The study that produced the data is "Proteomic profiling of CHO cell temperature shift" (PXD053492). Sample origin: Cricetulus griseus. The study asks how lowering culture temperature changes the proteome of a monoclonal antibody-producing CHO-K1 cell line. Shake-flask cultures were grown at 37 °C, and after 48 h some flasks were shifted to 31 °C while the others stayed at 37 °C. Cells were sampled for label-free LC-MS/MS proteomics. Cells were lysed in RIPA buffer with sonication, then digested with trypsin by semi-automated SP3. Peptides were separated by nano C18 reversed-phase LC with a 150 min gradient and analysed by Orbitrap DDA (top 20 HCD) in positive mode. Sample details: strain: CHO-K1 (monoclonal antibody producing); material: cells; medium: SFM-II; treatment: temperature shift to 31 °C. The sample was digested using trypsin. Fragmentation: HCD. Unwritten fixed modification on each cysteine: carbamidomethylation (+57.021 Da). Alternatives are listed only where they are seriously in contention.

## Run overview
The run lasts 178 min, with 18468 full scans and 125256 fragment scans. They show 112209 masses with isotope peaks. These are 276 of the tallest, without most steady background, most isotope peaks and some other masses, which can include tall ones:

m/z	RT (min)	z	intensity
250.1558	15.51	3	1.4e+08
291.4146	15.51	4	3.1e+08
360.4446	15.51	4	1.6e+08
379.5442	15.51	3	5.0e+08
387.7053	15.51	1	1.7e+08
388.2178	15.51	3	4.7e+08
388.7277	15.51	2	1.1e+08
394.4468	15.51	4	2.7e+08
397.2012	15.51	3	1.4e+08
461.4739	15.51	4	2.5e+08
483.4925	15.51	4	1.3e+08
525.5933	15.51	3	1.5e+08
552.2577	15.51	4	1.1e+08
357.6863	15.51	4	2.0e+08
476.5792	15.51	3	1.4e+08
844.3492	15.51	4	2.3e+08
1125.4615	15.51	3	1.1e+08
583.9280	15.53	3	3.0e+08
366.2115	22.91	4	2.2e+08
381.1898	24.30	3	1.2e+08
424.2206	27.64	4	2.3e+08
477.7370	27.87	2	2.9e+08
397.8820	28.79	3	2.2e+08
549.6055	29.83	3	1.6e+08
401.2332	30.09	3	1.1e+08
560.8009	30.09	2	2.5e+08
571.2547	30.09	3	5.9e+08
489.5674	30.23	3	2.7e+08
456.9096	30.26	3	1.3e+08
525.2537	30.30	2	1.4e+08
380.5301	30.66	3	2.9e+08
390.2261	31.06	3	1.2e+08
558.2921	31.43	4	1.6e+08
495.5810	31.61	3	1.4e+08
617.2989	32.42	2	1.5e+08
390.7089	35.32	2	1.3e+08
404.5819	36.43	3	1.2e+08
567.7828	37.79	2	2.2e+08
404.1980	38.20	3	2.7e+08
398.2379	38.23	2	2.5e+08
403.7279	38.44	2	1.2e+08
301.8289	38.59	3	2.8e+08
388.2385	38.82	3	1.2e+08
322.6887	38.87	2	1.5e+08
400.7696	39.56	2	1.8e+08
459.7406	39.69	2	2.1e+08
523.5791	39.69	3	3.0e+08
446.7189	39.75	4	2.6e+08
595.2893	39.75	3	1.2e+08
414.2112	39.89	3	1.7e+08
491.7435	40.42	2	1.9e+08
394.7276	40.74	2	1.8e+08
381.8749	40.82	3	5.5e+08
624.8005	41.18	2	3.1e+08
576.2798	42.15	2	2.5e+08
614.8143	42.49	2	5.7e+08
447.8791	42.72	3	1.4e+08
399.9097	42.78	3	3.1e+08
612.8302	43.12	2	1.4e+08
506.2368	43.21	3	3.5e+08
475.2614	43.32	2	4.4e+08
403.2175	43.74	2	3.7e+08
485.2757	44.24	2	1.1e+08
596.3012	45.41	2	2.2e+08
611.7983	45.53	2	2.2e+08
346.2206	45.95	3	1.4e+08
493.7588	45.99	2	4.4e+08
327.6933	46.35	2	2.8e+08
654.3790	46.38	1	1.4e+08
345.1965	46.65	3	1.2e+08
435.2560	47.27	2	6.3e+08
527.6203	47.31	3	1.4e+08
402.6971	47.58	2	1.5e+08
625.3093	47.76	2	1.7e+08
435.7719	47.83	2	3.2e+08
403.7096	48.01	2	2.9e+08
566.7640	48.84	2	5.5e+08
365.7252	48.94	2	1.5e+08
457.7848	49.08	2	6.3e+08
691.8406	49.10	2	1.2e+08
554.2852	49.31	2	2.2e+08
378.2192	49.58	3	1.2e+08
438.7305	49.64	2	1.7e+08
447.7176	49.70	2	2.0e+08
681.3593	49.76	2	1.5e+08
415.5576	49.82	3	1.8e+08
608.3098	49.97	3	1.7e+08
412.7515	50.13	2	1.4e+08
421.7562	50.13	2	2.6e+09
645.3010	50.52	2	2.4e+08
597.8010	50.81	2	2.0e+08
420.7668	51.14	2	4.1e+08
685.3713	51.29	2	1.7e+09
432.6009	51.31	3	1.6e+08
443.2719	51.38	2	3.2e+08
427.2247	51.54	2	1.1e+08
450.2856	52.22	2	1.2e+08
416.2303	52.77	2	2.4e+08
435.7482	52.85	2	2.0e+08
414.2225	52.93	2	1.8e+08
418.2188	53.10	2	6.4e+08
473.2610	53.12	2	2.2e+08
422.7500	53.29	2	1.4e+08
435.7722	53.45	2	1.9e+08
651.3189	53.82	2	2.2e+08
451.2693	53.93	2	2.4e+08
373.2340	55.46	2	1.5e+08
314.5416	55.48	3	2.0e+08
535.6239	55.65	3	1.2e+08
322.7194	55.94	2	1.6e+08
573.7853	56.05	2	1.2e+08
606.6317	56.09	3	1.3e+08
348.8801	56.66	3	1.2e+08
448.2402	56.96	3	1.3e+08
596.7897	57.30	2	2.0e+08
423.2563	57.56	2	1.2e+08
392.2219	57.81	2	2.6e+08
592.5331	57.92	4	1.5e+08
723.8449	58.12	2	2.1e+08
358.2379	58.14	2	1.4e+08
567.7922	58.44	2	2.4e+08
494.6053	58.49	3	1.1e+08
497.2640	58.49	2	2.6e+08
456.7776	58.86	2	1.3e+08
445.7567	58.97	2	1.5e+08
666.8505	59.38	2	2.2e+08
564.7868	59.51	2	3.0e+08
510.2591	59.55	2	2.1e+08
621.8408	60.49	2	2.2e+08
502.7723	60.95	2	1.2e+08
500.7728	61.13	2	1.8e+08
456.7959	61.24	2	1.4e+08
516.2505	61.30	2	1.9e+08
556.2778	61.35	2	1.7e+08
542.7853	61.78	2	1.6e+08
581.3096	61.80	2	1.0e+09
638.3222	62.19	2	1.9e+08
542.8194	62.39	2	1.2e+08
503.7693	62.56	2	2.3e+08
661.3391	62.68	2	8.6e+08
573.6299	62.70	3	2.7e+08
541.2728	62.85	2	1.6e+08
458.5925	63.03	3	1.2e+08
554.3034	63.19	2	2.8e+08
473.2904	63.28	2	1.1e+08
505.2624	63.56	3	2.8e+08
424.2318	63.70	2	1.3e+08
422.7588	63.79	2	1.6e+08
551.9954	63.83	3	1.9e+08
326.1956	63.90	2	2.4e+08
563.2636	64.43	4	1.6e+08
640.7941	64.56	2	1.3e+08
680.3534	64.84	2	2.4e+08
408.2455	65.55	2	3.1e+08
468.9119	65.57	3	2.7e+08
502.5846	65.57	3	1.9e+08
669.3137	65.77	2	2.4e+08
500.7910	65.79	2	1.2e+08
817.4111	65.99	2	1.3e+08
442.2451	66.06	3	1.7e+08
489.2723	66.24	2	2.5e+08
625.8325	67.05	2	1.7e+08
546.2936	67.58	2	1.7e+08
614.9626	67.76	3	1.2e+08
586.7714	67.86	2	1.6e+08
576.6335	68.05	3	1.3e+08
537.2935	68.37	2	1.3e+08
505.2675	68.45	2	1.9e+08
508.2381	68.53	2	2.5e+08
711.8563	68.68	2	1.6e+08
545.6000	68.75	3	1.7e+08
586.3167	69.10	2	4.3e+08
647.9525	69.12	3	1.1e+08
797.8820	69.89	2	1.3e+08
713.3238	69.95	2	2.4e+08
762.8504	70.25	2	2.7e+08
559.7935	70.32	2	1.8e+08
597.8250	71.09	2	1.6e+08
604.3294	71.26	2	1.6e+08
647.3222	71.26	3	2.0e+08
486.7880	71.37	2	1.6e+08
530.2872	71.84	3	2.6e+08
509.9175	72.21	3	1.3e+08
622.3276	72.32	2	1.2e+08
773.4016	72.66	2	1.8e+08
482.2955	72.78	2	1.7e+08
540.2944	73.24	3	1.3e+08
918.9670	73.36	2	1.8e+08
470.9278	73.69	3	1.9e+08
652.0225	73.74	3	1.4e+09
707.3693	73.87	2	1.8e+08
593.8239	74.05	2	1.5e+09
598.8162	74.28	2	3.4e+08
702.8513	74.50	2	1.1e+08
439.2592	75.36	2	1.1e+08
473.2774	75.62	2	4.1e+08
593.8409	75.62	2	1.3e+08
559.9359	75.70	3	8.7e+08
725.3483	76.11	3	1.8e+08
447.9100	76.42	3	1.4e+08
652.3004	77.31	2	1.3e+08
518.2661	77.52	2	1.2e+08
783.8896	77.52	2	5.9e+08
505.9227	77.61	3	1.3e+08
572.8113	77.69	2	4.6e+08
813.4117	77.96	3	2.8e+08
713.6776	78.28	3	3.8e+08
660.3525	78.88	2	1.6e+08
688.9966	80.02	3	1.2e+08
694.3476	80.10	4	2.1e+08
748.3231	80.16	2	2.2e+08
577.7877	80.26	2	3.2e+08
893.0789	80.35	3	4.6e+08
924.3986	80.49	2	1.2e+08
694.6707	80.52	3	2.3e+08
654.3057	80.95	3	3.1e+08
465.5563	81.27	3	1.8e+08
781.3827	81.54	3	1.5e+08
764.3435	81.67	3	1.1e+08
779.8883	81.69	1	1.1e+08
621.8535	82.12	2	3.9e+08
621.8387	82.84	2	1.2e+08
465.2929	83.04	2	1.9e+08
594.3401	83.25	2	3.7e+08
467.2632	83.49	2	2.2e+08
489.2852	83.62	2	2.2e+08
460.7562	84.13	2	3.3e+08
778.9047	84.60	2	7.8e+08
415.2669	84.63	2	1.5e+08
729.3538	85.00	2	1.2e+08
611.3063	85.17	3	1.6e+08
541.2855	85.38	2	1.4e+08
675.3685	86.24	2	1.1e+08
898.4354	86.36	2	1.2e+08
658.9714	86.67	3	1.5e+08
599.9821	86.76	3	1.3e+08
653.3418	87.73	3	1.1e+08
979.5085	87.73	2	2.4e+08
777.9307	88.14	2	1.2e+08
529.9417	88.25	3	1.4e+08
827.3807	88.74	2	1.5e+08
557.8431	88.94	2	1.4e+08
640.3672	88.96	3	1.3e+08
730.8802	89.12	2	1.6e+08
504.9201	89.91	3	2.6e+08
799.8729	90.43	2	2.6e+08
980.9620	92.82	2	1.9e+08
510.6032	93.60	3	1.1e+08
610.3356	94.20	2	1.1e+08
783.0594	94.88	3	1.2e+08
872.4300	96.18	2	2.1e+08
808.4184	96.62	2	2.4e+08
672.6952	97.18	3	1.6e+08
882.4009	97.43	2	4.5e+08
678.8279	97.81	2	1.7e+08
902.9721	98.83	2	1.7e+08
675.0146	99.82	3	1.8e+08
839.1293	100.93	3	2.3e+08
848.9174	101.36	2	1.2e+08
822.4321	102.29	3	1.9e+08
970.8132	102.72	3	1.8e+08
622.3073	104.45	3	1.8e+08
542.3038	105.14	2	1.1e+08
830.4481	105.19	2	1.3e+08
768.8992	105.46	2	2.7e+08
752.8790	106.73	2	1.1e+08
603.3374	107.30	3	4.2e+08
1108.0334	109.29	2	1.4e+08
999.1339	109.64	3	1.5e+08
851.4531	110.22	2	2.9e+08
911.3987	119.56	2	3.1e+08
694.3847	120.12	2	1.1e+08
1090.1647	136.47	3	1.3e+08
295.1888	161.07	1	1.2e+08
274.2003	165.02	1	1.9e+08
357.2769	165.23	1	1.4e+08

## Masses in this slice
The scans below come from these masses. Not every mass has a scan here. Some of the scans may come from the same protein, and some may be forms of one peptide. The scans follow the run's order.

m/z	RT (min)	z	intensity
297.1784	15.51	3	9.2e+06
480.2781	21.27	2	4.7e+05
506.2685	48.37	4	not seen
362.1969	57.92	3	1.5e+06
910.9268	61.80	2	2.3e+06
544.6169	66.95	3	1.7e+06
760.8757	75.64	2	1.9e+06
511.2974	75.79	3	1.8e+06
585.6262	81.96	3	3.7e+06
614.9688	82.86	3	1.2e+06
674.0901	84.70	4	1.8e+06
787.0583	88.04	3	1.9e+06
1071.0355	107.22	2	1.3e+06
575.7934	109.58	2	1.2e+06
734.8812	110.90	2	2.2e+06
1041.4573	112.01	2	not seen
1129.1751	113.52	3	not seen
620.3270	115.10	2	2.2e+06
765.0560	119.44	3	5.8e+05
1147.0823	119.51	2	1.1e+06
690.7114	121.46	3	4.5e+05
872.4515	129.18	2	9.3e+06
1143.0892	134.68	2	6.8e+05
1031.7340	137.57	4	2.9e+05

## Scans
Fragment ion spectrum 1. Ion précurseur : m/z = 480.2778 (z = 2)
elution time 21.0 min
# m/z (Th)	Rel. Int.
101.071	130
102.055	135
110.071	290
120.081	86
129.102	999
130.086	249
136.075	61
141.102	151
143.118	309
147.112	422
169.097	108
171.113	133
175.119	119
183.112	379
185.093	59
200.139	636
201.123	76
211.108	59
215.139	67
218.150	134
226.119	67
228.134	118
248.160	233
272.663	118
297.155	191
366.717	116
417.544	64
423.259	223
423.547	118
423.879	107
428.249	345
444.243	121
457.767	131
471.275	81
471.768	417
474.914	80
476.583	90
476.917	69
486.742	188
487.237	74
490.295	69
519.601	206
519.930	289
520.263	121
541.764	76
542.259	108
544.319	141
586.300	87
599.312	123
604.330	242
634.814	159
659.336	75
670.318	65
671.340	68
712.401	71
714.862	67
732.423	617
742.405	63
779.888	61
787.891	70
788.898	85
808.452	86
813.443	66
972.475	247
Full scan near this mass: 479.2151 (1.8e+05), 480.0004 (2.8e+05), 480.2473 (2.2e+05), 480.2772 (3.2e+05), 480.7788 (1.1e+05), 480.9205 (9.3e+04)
Peaks accounted for:
mz,ion
147.112,y1 +K
248.160,y2 +T
490.295,y4 +EI
604.330,y5 +N
732.423,y6 +K
366.717,y6^2+
423.259,y7^2+ +L
228.134,b2 +NL
599.312,b5 +KNE
712.401,b6 +I
813.443,b7 +T
129.102,y1-H2O
130.086,y1-NH3
211.108,b2-NH3
200.139,a2
471.275,parent-H2O^2+
471.768,parent-NH3^2+
102.055,immonium E
Best match: NLKNEITK
Est. probability: 99%
Could also be: none
Protein: Coatomer subunit alpha (Copa, G3H7Y0)

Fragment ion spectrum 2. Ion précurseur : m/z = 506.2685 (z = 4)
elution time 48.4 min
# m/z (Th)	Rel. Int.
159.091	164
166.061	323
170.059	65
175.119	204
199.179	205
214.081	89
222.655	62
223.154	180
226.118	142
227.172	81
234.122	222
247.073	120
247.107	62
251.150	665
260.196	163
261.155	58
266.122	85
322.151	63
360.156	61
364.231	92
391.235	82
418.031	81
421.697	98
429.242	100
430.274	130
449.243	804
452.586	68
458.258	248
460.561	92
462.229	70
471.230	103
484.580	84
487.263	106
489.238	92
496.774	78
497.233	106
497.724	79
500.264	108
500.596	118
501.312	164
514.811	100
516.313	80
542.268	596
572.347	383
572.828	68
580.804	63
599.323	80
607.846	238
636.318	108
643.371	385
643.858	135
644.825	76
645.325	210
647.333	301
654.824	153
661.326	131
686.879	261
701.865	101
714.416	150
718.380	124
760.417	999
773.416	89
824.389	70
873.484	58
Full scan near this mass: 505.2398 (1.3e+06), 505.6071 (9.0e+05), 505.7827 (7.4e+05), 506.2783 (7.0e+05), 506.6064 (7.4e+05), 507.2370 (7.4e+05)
Peaks accounted for:
mz,ion
175.119,y1 +R
430.274,y4 +AAL
501.312,y5 +A
572.347,y6 +A
714.416,y8 +AA
266.122,b3 +HGA
421.697,b9^2+
471.230,b10^2+ +V
542.268,b12^2+ +AA
654.824,b14^2+ +PQ
460.561,b15^3+ +A
824.389,b9-H2O
462.229,b10-H2O^2+
226.118,GAP internal
322.151,PSH internal
Best match: HGAPGPSHTVAAPQAAAAAALR
Est. probability: 90%
Could also be: none
Protein: Nuclear pore complex protein Nup214 (Nup214, A0A9J7JWP6)

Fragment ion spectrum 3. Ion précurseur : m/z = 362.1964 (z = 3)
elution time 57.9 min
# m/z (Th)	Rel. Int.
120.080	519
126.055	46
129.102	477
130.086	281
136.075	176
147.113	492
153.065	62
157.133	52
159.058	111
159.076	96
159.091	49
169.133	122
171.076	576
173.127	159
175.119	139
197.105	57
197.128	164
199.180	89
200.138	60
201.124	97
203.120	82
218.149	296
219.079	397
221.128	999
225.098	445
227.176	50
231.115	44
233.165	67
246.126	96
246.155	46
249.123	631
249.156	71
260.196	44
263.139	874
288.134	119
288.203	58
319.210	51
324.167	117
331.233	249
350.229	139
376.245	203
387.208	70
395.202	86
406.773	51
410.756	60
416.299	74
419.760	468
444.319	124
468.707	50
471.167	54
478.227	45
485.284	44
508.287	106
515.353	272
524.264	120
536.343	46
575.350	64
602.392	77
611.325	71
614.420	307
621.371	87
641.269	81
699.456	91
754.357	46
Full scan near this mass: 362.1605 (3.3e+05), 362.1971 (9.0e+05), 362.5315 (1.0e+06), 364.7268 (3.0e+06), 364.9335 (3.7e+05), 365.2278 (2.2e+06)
Peaks accounted for:
mz,ion
147.113,y1 +K
218.149,y2 +A
331.233,y3 +L
444.319,y4 +L
515.353,y5 +A
614.420,y6 +V
376.245,y7^2+ +H
419.760,y8^2+ +S
485.284,y9^2+ +M
471.167,b4
641.269,b6 +VA
754.357,b7 +L
129.102,y1-H2O
130.086,y1-NH3
200.138,y2-H2O
201.124,y2-NH3
410.756,y8-H2O^2+
219.079,a2
324.167,SHV internal
395.202,SHVA internal
Best match: DMSHVALLAK
Est. probability: 99%
Could also be: none
Protein: Coatomer subunit alpha (Copa, G3H7Y0)

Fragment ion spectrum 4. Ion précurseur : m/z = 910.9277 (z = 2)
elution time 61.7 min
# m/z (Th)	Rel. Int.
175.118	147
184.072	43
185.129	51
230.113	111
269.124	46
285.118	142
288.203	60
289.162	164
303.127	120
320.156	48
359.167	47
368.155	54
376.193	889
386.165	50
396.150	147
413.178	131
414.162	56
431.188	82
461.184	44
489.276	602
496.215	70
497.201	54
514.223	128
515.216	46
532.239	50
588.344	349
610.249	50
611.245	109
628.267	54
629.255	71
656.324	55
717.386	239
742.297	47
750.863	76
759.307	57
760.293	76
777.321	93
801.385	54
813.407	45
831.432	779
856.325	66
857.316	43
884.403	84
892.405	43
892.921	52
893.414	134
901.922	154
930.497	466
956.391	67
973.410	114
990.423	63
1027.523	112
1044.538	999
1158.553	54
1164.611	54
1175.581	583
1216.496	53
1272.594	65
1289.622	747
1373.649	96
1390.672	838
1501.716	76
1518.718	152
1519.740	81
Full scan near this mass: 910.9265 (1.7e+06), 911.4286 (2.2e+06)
Peaks accounted for:
mz,ion
175.118,y1 +R
289.162,y2 +N
376.193,y3 +S
489.276,y4 +I
588.344,y5 +V
717.386,y6 +E
831.432,y7 +N
930.497,y8 +V
1044.538,y9 +N
1175.581,y10 +M
1289.622,y11 +N
1390.672,y12 +T
1518.718,y13 +Q
303.127,b4
431.188,b5 +Q
532.239,b6 +T
777.321,b8 +NM
990.423,b10 +NV
359.167,y3-NH3
1027.523,y9-NH3
1158.553,y10-NH3
1272.594,y11-NH3
1373.649,y12-NH3
1501.716,y13-NH3
750.863,y13-H2O^2+
801.385,y14-H2O^2+
184.072,b3-H2O
285.118,b4-H2O
413.178,b5-H2O
414.162,b5-NH3
514.223,b6-H2O
628.267,b7-H2O
629.255,b7-NH3
759.307,b8-H2O
760.293,b8-NH3
973.410,b10-NH3
1216.496,b12-NH3
901.922,parent-H2O^2+
230.113,TQ internal
Best match: GSGTQTNMNVNEVISNR
Est. probability: 99%
Could also be: none
Protein: Fumarate hydratase, mitochondrial (Fh, G3H6M5)

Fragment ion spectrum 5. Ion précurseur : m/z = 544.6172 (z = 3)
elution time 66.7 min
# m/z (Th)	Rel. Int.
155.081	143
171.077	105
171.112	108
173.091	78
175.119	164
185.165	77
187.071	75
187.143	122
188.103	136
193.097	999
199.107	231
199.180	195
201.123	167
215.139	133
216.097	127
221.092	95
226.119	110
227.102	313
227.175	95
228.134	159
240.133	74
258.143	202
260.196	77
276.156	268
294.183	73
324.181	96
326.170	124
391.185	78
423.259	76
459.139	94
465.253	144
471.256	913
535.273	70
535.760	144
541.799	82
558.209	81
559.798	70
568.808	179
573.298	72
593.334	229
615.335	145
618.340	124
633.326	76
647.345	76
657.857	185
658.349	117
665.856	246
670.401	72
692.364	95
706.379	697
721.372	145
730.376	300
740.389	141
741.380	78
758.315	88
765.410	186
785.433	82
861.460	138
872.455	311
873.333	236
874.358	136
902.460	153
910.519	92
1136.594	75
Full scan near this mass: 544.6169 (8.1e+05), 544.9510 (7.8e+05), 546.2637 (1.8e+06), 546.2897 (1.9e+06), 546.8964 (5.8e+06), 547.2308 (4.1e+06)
Peaks accounted for:
mz,ion
276.156,y2 +EK
391.185,y3 +D
618.340,y5 +VK
765.410,y6 +F
902.460,y7 +H
593.334,y10^2+ +VAL
657.857,y11^2+ +E
706.379,y12^2+ +P
471.256,y12^3+
221.092,b2 +GY
730.376,b7
258.143,y2-H2O
193.097,a2
326.170,PEV internal
Best match: GYPEVALHFVKDEK
Est. probability: 99%
Could also be: none
Protein: Coatomer subunit alpha (Copa, G3H7Y0)

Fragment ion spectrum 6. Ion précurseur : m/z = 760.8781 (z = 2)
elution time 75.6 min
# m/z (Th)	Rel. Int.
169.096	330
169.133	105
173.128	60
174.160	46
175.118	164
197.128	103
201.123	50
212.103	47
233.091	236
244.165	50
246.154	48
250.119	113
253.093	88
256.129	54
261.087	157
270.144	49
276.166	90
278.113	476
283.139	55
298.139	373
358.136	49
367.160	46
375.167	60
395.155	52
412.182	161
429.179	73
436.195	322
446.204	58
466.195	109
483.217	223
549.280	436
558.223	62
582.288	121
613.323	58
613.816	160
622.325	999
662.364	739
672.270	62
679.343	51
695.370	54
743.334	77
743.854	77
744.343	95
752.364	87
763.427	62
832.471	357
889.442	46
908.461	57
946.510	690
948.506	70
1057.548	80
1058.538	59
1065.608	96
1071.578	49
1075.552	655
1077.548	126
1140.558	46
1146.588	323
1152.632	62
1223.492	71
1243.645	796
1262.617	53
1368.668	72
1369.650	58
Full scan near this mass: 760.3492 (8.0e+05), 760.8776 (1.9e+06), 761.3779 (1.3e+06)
Peaks accounted for:
mz,ion
175.118,y1 +R
276.166,y2 +T
436.195,y3 +C
549.280,y4 +L
662.364,y5 +L
832.471,y7 +AV
946.510,y8 +N
1075.552,y9 +E
1146.588,y10 +A
1243.645,y11 +P
622.325,y11^2+
679.343,y12^2+ +N
278.113,b2 +YN
375.167,b3 +P
446.204,b4 +A
1057.548,y9-H2O
613.323,y11-H2O^2+
613.816,y11-NH3^2+
261.087,b2-NH3
358.136,b3-NH3
429.179,b4-NH3
558.223,b5-NH3
250.119,a2
752.364,parent-NH3^2+
169.096,PA internal
212.103,NP internal
283.139,NPA internal
298.139,PAE internal
412.182,NPAE internal
483.217,PAENA internal
582.288,PAENAV internal
Best match: YNPAENAVLLCTR
Est. probability: 99%
Could also be: none
Protein: Coatomer subunit alpha (Copa, G3H7Y0)

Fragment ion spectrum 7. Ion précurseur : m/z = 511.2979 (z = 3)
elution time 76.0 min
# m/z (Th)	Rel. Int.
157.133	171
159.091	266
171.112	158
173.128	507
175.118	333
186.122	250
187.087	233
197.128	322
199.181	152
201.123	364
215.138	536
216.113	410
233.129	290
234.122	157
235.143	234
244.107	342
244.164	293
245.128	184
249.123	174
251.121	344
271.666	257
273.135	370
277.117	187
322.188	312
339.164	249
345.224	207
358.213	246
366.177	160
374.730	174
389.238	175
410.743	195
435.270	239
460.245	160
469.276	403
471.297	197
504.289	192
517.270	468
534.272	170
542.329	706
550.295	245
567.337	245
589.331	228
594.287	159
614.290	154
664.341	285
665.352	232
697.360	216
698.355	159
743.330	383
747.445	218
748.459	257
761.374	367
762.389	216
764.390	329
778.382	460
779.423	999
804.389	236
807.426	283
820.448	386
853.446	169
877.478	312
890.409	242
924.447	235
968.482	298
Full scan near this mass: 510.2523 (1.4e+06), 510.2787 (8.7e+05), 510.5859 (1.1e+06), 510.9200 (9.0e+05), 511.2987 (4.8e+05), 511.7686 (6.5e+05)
Peaks accounted for:
mz,ion
542.329,y5
271.666,y5^2+
567.337,y10^2+
171.112,b2 +AV
764.390,b7
877.478,b8 +L
Best match: AVEVHEVLLPGLQK
Est. probability: 45%
Could also be: another sequence or form 55%
Protein: Fumarate hydratase, mitochondrial (Fh, G3H6M5), if the peptide is right

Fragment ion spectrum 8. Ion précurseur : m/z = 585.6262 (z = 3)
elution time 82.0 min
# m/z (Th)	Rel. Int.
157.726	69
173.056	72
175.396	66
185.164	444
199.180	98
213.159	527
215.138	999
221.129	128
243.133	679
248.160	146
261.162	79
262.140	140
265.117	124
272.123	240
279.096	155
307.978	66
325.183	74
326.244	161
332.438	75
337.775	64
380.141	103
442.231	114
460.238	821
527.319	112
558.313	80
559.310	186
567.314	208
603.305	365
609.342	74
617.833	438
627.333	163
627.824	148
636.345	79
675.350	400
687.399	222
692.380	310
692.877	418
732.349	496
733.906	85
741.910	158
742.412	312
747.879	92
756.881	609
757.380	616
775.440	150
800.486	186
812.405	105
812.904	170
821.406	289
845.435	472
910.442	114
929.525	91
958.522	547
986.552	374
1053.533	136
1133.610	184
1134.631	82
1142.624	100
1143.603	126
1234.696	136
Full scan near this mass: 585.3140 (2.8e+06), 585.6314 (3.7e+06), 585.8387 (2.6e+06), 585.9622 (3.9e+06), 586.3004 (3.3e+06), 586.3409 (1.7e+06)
Peaks accounted for:
mz,ion
262.140,y2 +DK
460.238,y4 +PT
559.310,y5 +V
687.399,y6 +K
800.486,y7 +L
929.525,y8 +E
986.552,y9 +G
1133.610,y10 +F
567.314,y10^2+
617.833,y11^2+ +T
675.350,y12^2+ +D
756.881,y13^2+ +Y
821.406,y14^2+ +E
243.133,b2 +IE
442.231,y4-H2O
558.313,y10-H2O^2+
747.879,y13-H2O^2+
812.405,y14-H2O^2+
215.138,a2
279.096,YD internal
380.141,YDT internal
757.380,y13^2+ isotope
812.904,y14-H2O^2+ isotope
Best match: IEYDTFGELKVPTDK
Est. probability: 90%
Could also be: none
Protein: Fumarate hydratase, mitochondrial (Fh, G3H6M5)
Further peaks fit a co-eluting peptide: LVILEGELER (2+, m/z 585.84): b2 213.159, b3 326.244, y5 603.305, y6 732.349, y7 845.435, y8 958.522

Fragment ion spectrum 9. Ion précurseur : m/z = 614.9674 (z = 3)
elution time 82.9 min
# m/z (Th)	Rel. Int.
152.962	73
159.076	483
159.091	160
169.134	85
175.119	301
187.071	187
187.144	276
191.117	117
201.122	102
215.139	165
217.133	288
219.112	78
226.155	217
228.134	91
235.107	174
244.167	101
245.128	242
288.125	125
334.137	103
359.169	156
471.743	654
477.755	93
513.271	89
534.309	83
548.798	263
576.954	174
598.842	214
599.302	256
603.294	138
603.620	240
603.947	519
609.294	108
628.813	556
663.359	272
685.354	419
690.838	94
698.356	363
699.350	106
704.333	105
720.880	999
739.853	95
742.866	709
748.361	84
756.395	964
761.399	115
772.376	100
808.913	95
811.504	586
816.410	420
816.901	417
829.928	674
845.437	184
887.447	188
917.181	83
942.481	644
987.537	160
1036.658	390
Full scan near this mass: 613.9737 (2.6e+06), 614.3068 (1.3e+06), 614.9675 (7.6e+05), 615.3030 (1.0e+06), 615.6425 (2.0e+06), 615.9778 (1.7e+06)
Peaks accounted for:
mz,ion
175.119,y1 +R
477.755,y7^2+
513.271,y8^2+ +A
548.798,y9^2+ +A
628.813,y10^2+ +C
685.354,y11^2+ +I
742.866,y12^2+ +D
816.410,y13^2+ +F
576.954,y14^3+ +P
359.169,b3 +NPF
609.294,parent-NH3^3+
Best match: NPFDICAASYRPIYR
Est. probability: 99%
Could also be: none
Protein: Coatomer subunit alpha (Copa, G3H7Y0)

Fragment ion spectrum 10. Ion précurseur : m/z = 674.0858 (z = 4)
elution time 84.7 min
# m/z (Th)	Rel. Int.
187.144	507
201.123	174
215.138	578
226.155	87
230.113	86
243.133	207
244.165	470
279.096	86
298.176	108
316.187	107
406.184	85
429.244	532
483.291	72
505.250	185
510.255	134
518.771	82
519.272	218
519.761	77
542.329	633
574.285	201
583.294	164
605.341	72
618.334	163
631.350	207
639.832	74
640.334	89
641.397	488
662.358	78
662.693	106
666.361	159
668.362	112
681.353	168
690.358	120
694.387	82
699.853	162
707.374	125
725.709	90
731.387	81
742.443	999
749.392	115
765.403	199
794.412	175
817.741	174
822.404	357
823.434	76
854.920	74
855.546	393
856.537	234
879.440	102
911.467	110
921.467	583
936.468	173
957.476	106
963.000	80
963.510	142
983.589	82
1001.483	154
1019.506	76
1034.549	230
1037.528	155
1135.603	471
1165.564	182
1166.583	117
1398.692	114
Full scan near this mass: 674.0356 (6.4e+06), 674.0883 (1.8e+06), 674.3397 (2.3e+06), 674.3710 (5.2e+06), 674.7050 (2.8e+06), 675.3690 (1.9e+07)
Peaks accounted for:
mz,ion
631.350,y6
794.412,y7 +Y
957.476,y8 +Y
1398.692,y12
699.853,y12^2+
749.392,y13^2+ +V
963.000,y17^2+
817.741,y21^3+
243.133,b2 +IE
215.138,a2
963.510,y17^2+ isotope
Best match: IEYDTFGELKVPTDKYYGAQTVR
Est. probability: 90%
Could also be: none
Protein: Fumarate hydratase, mitochondrial (Fh, G3H6M5)

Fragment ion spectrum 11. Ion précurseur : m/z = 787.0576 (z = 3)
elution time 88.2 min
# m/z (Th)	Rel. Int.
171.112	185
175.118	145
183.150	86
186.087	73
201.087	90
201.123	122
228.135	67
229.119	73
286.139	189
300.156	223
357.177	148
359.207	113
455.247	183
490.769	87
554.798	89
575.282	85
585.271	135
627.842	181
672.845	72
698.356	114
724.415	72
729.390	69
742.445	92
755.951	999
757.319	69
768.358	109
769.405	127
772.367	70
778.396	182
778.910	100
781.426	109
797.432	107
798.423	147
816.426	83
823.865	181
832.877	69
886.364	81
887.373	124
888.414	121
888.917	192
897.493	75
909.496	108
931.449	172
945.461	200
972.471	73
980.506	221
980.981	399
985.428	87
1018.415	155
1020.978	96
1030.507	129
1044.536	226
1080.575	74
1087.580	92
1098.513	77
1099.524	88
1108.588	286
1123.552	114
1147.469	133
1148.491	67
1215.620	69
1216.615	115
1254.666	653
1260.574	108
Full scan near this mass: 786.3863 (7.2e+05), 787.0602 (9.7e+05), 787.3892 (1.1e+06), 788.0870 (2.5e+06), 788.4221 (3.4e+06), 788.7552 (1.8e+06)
Peaks accounted for:
mz,ion
175.118,y1 +R
757.319,y5
886.364,y6 +E
985.428,y7 +V
1098.513,y8 +I
768.358,y12^2+
888.917,y14^2+ +LQ
945.461,y15^2+ +L
980.981,y16^2+ +A
1030.507,y17^2+ +V
1123.552,y19^2+ +GE
171.112,b2 +LG
300.156,b3 +E
823.865,y13-NH3^2+
972.471,y16-NH3^2+
286.139,GEV internal
357.177,GEVA internal
1099.524,y8 isotope
Best match: LGEVALLQGN(+0.98)HQIVEMCYQR
Est. probability: 60%
Could also be: LGEVALLQGNHQ(+0.98)IVEMCYQR 25%; LGEVALLQ(+0.98)GNHQIVEMCYQR 5%
The doubt is over which residue is modified.
Protein: Coatomer subunit alpha (Copa, G3H7Y0)

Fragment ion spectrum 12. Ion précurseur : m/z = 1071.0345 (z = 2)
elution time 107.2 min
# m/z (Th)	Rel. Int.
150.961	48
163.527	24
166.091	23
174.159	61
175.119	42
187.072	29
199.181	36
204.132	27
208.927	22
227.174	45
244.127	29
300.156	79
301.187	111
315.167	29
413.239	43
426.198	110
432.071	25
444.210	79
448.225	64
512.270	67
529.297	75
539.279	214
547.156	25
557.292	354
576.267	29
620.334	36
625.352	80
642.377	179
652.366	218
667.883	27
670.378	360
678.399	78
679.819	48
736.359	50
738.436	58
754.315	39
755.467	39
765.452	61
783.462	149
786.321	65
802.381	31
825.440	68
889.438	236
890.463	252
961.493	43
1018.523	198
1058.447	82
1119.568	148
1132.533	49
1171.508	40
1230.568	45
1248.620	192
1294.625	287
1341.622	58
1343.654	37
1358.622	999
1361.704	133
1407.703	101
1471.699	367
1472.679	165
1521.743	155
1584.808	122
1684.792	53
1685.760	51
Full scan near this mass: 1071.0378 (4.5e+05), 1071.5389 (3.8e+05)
Peaks accounted for:
mz,ion
204.132,y2 +GK
301.187,y3 +P
448.225,y4 +M(+15.99)
889.438,y9
1132.533,y11 +NE
1358.622,y13 +PE
679.819,y13^2+
1471.699,y14 +L
736.359,y14^2+
1584.808,y15 +I
315.167,b4
444.210,b5 +E
557.292,b6 +L
670.378,b7 +I
783.462,b8 +L
1294.625,y13-CH4SO
1341.622,y13-NH3
1018.523,y20-H2O^2+
426.198,b5-H2O
539.279,b6-H2O
652.366,b7-H2O
765.452,b8-H2O
529.297,a6
755.467,a8
187.072,GE internal
199.181,LI-CO internal
227.174,LI internal
300.156,LGE internal
413.239,LGEL internal
Best match: SGLGELILPENEPGSSIM(+15.99)PGK
Est. probability: 35%
Could also be: another sequence or form 65%
Protein: Fumarate hydratase, mitochondrial (Fh, G3H6M5), if the peptide is right

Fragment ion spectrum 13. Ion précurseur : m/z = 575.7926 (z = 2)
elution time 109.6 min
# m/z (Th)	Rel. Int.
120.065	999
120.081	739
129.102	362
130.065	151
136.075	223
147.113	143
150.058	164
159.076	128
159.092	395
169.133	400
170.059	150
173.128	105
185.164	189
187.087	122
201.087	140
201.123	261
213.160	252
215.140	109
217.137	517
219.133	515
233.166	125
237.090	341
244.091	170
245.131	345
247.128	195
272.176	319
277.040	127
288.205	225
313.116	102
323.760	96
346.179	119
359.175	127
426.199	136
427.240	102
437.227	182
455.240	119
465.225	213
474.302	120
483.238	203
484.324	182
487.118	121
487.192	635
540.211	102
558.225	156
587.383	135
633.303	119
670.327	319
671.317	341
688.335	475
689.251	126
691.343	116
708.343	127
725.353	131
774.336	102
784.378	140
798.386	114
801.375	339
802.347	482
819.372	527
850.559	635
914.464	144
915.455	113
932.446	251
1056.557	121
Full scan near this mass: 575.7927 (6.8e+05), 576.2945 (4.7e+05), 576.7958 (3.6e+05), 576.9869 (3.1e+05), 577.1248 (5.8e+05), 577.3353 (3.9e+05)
Peaks accounted for:
mz,ion
120.065,y1 +T
219.133,y2 +V
245.131,b2 +LM
359.175,b3 +N
688.335,b6 +ESL
819.372,b7 +M
201.123,y2-H2O
558.225,b5-NH3
670.327,b6-H2O
802.347,b7-NH3
217.137,a2
Best match: LMNESLMLVT
Est. probability: 99%
Could also be: none
Protein: Fumarate hydratase, mitochondrial (Fh, G3H6M5)

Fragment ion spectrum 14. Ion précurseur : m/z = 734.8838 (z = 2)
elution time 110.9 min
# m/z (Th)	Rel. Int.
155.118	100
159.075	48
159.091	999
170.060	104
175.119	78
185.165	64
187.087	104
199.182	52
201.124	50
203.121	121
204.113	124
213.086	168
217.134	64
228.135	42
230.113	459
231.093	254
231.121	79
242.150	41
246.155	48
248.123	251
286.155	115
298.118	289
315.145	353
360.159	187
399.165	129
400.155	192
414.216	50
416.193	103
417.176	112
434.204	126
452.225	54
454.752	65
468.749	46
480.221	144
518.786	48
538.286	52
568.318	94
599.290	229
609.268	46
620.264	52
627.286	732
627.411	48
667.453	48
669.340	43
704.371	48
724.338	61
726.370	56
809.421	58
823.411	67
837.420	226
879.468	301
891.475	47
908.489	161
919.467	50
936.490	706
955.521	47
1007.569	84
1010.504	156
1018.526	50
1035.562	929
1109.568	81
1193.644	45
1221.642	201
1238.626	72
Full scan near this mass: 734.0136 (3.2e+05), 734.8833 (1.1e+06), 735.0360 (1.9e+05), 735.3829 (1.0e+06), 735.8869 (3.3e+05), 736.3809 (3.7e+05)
Peaks accounted for:
mz,ion
248.123,y2 +QT
434.204,y3 +W
228.135,b2 +LN
480.221,b4 +DH
627.286,b5 +F
724.338,b6 +P
837.420,b7 +L
936.490,b8 +V
468.749,b8^2+
1035.562,b9 +V
1221.642,b10 +W
230.113,y2-H2O
231.093,y2-NH3
416.193,y3-H2O
417.176,y3-NH3
1109.568,y9-NH3
669.340,y11-H2O^2+
609.268,b5-H2O
919.467,b8-NH3
1018.526,b9-NH3
452.225,a4
599.290,a5
1007.569,a9
1193.644,a10
726.370,parent-NH3^2+
286.155,VW internal
315.145,WQ internal
159.091,immonium W
Best match: LNDHFPLVVWQT
Est. probability: 99%
Could also be: none
Protein: Fumarate hydratase, mitochondrial (Fh, G3H6M5)

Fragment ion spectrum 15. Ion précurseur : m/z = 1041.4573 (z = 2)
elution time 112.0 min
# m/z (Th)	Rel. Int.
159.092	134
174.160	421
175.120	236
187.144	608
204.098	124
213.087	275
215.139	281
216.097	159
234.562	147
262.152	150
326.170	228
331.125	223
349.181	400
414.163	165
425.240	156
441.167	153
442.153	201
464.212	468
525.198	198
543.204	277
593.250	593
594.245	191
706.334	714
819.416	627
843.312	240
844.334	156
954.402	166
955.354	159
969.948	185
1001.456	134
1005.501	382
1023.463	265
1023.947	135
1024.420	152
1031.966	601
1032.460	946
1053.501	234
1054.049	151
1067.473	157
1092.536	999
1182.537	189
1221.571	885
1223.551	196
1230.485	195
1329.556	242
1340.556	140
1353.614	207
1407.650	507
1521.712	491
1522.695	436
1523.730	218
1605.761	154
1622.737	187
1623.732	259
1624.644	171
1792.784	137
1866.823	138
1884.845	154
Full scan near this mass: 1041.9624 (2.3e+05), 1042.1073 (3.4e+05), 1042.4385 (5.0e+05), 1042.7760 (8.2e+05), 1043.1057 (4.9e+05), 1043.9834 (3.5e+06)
Peaks accounted for:
mz,ion
175.120,y1 +R
262.152,y2 +S
349.181,y3 +S
464.212,y4 +D
593.250,y5 +E
706.334,y6 +L
819.416,y7 +L
1005.501,y8 +W
1092.536,y9 +S
1221.571,y10 +E
1407.650,y11 +W
1522.695,y12 +N(+0.98)
1623.732,y13 +T
1866.823,y15 +DQ
216.097,b2 +QS
331.125,b3 +D
441.167,b4-H2O
442.153,b4-NH3
543.204,b5-NH3
843.312,b7-H2O
1032.460,parent-H2O^2+
159.092,immonium W
Best match: QSDQTN(+0.98)WESWLLEDSSR
Est. probability: 70%
Could also be: QSDQTNWESWLLEDSSR via the M+1 peak 25%
Deamidation and a 13C precursor both add about 1 Da.
Protein: Nuclear pore complex protein Nup214 (Nup214, A0A9J7JWP6)

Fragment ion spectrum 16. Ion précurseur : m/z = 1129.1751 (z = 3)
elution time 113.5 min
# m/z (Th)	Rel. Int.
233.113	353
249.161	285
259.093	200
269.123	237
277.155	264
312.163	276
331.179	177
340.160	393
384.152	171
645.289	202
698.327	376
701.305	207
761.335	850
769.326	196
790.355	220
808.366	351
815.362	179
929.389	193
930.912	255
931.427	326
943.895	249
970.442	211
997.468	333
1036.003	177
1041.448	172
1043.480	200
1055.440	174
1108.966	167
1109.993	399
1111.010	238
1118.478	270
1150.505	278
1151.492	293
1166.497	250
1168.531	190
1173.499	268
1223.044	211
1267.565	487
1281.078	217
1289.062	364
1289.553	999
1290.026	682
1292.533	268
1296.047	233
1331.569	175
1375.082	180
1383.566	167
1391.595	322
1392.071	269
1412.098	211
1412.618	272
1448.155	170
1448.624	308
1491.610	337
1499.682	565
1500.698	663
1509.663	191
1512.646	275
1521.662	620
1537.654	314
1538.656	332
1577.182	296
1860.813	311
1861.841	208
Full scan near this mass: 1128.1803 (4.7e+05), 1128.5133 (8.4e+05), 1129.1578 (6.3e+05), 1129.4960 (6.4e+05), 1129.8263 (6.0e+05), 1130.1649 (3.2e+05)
Peaks accounted for: none
Best match: unidentified

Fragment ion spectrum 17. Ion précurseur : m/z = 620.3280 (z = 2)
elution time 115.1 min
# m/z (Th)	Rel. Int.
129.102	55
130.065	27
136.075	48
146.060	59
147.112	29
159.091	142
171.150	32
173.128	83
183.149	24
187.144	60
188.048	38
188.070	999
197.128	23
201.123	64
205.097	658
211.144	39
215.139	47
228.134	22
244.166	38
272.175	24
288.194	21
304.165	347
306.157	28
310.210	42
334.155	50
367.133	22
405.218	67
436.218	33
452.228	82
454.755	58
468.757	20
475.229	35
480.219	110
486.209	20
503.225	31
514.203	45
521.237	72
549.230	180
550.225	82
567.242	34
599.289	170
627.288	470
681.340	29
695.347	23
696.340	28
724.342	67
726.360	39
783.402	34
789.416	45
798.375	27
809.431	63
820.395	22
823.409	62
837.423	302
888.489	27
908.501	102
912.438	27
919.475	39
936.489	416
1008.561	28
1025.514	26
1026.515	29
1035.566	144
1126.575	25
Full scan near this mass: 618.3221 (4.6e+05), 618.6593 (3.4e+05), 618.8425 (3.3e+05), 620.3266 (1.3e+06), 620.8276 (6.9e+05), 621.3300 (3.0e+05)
Relative to scan 14, this peptide measures about 229.11 Da lighter. Shared peaks include scan 14's b2, b4, b5, b6, b7, b8 and b9. Moved by the same mass: that scan's y3 to 205.097 (y1 here).
Peaks accounted for:
mz,ion
205.097,y1 +W
304.165,y2 +V
1126.575,y9
228.134,b2 +LN
480.219,b4 +DH
627.288,b5 +F
724.342,b6 +P
837.423,b7 +L
936.489,b8 +V
1035.566,b9 +V
820.395,b7-NH3
919.475,b8-NH3
452.228,a4
599.289,a5
696.340,a6
809.431,a7
908.501,a8
183.149,PL-CO internal
211.144,PL internal
310.210,PLV internal
367.133,NDH internal
514.203,NDHF internal
159.091,immonium W
Best match: LNDHFPLVVW
Est. probability: 99%
Could also be: none
Protein: Fumarate hydratase, mitochondrial (Fh, G3H6M5)

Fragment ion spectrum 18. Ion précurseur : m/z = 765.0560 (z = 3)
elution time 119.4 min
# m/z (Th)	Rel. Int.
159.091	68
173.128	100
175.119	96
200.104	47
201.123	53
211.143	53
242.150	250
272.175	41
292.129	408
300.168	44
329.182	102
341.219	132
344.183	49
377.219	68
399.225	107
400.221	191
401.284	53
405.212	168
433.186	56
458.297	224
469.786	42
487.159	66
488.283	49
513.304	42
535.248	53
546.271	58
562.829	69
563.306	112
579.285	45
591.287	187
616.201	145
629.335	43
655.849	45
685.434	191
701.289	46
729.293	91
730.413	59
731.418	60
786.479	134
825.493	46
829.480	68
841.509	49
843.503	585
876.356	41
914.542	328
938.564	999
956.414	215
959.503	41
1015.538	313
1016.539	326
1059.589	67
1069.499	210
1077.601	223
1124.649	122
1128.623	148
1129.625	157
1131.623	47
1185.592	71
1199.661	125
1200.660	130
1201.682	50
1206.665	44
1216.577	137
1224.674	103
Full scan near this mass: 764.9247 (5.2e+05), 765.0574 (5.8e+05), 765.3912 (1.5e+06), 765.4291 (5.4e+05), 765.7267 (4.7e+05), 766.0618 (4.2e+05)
Peaks accounted for:
mz,ion
175.119,y1 +R
401.284,y3 +LL
685.434,y6 +GNL
786.479,y7 +T
843.503,y8 +G
914.542,y9 +A
1077.601,y10 +Y
1224.674,y11 +F
242.150,b2 +IQ
341.219,b3 +V
956.414,b8
1069.499,b9 +I
1216.577,b10 +F
825.493,y8-H2O
1059.589,y10-H2O
1206.665,y11-H2O
487.159,PNCD internal
616.201,PNCDE internal
Best match: IQVPNCDEIFYAGTGNLLLR
Est. probability: 99%
Could also be: none
Protein: Coatomer subunit alpha (Copa, G3H7Y0)
Further peaks fit a co-eluting peptide: SGFLWPGLNVPLTK (2+, m/z 764.93): b3 292.129, b4 405.212, y4 458.297, y8 841.509, y9 938.564, y10 1124.649

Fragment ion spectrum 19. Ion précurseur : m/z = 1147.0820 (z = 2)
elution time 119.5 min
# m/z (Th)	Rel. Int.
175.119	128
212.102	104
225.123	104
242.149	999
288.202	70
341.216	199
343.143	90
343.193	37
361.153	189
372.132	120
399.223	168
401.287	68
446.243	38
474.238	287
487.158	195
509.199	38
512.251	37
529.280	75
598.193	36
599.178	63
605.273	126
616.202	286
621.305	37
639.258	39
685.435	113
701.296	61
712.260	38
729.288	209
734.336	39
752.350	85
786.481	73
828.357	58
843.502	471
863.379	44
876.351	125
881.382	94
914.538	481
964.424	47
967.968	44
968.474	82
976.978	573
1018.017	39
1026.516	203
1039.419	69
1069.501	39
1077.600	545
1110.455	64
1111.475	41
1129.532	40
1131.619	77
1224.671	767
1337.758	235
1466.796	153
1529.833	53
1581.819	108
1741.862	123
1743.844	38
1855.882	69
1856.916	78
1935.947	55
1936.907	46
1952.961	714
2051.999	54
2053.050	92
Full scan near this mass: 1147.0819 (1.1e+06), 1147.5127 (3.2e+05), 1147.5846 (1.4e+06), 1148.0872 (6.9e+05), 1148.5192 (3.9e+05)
The same neutral mass as scan 18, at another charge and at about the same time. The peaks in common include that scan's y1, y3, y6, y7, y8, y9, y10 and y11.
Peaks accounted for:
mz,ion
175.119,y1 +R
288.202,y2 +L
401.287,y3 +L
685.435,y6 +GNL
786.481,y7 +T
843.502,y8 +G
914.538,y9 +A
1077.600,y10 +Y
1224.671,y11 +F
1337.758,y12 +I
1466.796,y13 +E
1581.819,y14 +D
1741.862,y15 +C
1855.882,y16 +N
1952.961,y17 +P
976.978,y17^2+
2051.999,y18 +V
1026.516,y18^2+
242.149,b2 +IQ
341.216,b3 +V
1069.501,b9
967.968,y17-H2O^2+
968.474,y17-NH3^2+
225.123,b2-NH3
212.102,PN internal
372.132,PNC internal
487.158,PNCD internal
616.202,PNCDE internal
729.288,PNCDEI internal
Best match: IQVPNCDEIFYAGTGNLLLR
Est. probability: 99%
Could also be: none
Protein: Coatomer subunit alpha (Copa, G3H7Y0)

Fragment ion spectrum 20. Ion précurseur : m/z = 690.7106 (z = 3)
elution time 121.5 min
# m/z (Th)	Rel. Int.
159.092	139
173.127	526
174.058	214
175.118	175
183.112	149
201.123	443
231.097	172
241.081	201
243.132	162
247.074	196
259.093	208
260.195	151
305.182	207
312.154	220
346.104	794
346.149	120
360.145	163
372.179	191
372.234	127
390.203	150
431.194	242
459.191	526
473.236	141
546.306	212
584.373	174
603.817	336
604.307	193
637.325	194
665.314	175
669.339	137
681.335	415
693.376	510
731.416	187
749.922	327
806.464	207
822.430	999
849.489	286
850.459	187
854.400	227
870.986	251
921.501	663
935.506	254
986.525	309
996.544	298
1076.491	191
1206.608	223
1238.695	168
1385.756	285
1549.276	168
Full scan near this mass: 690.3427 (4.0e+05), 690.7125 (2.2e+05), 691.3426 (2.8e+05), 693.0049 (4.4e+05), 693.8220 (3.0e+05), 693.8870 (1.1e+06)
Peaks accounted for:
mz,ion
260.195,y2 +IK
584.373,y6
849.489,y8 +HQ
996.544,y9 +F
1238.695,y11 +EL
1385.756,y12 +F
693.376,y12^2+
749.922,y13^2+ +L
806.464,y14^2+ +L
870.986,y15^2+ +E
935.506,y16^2+ +E
201.123,b2 +VT
183.112,b2-H2O
312.154,b3-H2O
173.127,a2
390.203,LFE internal
Best match: VTEELLFELFHQAGPVIK
Est. probability: 99%
Could also be: none
Protein: RNA-binding protein 7 (Rbm7, A0A3L7HSQ5)

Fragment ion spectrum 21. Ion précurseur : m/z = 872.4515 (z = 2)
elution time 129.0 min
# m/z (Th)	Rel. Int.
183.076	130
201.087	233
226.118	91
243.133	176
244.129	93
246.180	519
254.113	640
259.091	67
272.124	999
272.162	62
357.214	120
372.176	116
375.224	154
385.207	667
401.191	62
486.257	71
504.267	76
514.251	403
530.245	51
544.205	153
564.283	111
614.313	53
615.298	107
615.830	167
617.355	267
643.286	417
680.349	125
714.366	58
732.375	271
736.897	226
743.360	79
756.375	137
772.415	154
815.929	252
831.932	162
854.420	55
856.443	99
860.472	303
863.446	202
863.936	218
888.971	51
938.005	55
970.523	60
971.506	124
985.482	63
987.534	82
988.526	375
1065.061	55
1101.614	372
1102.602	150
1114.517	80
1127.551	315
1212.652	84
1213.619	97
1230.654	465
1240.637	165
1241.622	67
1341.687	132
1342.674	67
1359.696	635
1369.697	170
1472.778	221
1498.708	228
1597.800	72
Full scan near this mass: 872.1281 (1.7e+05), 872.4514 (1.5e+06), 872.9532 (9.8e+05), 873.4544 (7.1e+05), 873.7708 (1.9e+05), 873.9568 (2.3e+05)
Peaks accounted for:
mz,ion
246.180,y2 +VK
375.224,y3 +E
504.267,y4 +E
617.355,y5 +L
732.375,y6 +D
860.472,y7 +K
988.526,y8 +Q
1101.614,y9 +L
1230.654,y10 +E
615.830,y10^2+
1359.696,y11 +E
680.349,y11^2+
1472.778,y12 +L
736.897,y12^2+
772.415,y13^2+ +A
815.929,y14^2+ +S
201.087,b2 +(+42.01)-AS
272.124,b3 +A
385.207,b4 +L
514.251,b5 +E
643.286,b6 +E
756.375,b7 +L
1127.551,b10 +QKD
564.283,b10^2+
1240.637,b11 +L
1369.697,b12 +E
1498.708,b13 +E
1597.800,b14 +V
357.214,y3-H2O
486.257,y4-H2O
714.366,y6-H2O
970.523,y8-H2O
971.506,y8-NH3
1212.652,y10-H2O
1213.619,y10-NH3
1341.687,y11-H2O
1342.674,y11-NH3
183.076,b2-H2O
254.113,b3-H2O
244.129,a3
615.298,a6
863.446,parent-H2O^2+
863.936,parent-NH3^2+
243.133,LE internal
259.091,EE internal
272.162,SAL internal
372.176,LEE internal
Best match: (+42.01)-ASALEELQKDLEEVK
Est. probability: 99%
Could also be: none
Protein: Calcyclin-binding protein (Cacybp, A0A8C2MRA1)

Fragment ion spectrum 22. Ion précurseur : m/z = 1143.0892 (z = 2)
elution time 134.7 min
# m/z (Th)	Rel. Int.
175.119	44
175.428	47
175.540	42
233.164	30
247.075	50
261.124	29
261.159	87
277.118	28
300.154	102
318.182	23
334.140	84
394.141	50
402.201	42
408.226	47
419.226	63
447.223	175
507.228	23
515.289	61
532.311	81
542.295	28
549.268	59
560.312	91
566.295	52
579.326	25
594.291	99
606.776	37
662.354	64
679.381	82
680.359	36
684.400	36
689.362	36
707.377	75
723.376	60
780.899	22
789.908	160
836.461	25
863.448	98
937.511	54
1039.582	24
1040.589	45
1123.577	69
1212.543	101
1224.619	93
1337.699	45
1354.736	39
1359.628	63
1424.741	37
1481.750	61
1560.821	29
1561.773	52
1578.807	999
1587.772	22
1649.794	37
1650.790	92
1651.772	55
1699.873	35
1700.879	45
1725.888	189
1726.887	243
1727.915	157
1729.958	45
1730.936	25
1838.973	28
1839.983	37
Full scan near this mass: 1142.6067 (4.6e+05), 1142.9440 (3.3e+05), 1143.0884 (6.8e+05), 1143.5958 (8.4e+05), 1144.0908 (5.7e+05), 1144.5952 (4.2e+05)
Peaks accounted for:
mz,ion
175.119,y1 +R
579.326,y5
723.376,y7 +GS
836.461,y8 +L
937.511,y9 +T
1123.577,y11 +GE
1224.619,y12 +T
1337.699,y13 +L
1424.741,y14 +S
1481.750,y15 +G
1578.807,y16 +P
789.908,y16^2+
1725.888,y17 +F
863.448,y17^2+
1838.973,y18 +L
300.154,b3 +LGE
447.223,b4 +F
560.312,b5 +L
707.377,b6 +F
1560.821,y16-H2O
1561.773,y16-NH3
780.899,y16-H2O^2+
542.295,b5-H2O
689.362,b6-H2O
419.226,a4
532.311,a5
679.381,a6
233.164,FL-CO internal
261.159,FL internal
277.118,EF internal
334.140,GEF internal
408.226,FLF internal
1726.887,y17 isotope
1839.983,y18 isotope
Best match: LGEFLFPGSLTGETLGSFSGLR
Est. probability: 99%
Could also be: none
Protein: Nuclear pore complex protein Nup214 (Nup214, A0A9J7JWP6)

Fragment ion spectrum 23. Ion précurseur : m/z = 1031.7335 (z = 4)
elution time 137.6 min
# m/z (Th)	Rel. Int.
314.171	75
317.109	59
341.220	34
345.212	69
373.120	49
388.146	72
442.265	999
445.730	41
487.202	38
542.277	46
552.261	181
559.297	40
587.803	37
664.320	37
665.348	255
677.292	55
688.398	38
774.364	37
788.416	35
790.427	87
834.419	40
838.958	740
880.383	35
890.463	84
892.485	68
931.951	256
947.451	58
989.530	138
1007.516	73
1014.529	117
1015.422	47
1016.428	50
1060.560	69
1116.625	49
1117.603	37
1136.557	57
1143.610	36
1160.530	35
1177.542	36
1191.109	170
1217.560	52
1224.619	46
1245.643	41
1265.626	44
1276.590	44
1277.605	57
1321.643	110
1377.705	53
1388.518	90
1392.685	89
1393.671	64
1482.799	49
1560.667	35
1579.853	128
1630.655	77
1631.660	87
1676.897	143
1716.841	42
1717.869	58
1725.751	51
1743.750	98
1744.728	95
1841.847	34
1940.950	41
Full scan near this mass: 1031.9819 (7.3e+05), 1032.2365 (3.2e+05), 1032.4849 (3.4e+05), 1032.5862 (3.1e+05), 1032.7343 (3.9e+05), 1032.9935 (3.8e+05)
Peaks accounted for:
mz,ion
345.212,y3 +PTK
442.265,y4 +P
688.398,y6 +FV
892.485,y8 +GF
1007.516,y9 +D
1136.557,y10 +E
1321.643,y13 +GGA
1392.685,y14 +A
1716.841,y18
1191.109,y24^2+
1015.422,b10
1388.518,b13 +EED
1630.655,b15 +LE
1743.750,b16 +L
1725.751,b16-H2O
487.202,EEDL internal
552.261,PPELD internal
665.348,PPELDI internal
1016.428,b10 isotope
1631.660,b15 isotope
Best match: GQEEGGGWDVEEDLELPPELDIPAGVAGGAEDGFFVPPTK
Est. probability: 90%
Could also be: none
Protein: Coatomer subunit alpha (Copa, G3H7Y0)

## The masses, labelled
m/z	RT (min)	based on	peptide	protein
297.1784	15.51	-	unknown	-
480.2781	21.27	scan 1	NLKNEITK	Copa
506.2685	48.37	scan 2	HGAPGPSHTVAAPQAAAAAALR	Nup214
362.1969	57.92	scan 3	DMSHVALLAK	Copa
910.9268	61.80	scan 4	GSGTQTNMNVNEVISNR	Fumarate hydratase, mitochondrial (G3H6M5)
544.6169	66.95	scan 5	GYPEVALHFVKDEK	Copa
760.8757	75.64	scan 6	YNPAENAVLLCTR	Copa
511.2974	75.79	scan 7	AVEVHEVLLPGLQK (only a guess)	Fumarate hydratase, mitochondrial (G3H6M5), if the peptide is right
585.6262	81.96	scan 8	IEYDTFGELKVPTDK	Fumarate hydratase, mitochondrial (G3H6M5)
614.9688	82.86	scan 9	NPFDICAASYRPIYR	Copa
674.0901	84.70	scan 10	IEYDTFGELKVPTDKYYGAQTVR	Fumarate hydratase, mitochondrial (G3H6M5)
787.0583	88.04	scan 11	LGEVALLQGN(+0.98)HQIVEMCYQR (site uncertain)	Copa
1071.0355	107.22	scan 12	SGLGELILPENEPGSSIM(+15.99)PGK (only a guess)	Fumarate hydratase, mitochondrial (G3H6M5), if the peptide is right
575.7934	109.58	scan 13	LMNESLMLVT	Fumarate hydratase, mitochondrial (G3H6M5)
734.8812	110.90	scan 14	LNDHFPLVVWQT	Fumarate hydratase, mitochondrial (G3H6M5)
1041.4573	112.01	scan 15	QSDQTN(+0.98)WESWLLEDSSR (uncertain)	Nup214
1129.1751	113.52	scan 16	unknown	-
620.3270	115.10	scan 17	LNDHFPLVVW	Fumarate hydratase, mitochondrial (G3H6M5)
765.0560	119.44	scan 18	IQVPNCDEIFYAGTGNLLLR	Copa
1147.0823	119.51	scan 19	IQVPNCDEIFYAGTGNLLLR	Copa
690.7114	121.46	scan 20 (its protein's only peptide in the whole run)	VTEELLFELFHQAGPVIK	Rbm7 (rests on one peptide)
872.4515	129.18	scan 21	(+42.01)-ASALEELQKDLEEVK	Cacybp
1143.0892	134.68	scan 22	LGEFLFPGSLTGETLGSFSGLR	Nup214
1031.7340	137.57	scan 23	GQEEGGGWDVEEDLELPPELDIPAGVAGGAEDGFFVPPTK	Copa

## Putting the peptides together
- Scans 1, 3, 5, 6, 9, 11, 18, 19 and 23: 8 peptides of Coatomer subunit alpha (Copa, G3H7Y0). These scans cover residues 370-382, 439-446, 448-467, 499-508, 633-646, 677-696, 873-912 and 1164-1178 of its 1224 residues.
- Scans 2, 15 and 22: 3 peptides of Nuclear pore complex protein Nup214 (Nup214, A0A9J7JWP6). These scans cover residues 332-348, 1071-1092 and 1318-1339 of its 2079 residues.
- Scans 4, 8, 10, 13, 14 and 17: 6 peptides of Fumarate hydratase, mitochondrial (Fh, G3H6M5). These scans cover residues 49-71, 129-157 and 445-454 of its 507 residues. Scans 7 and 12 may belong here too.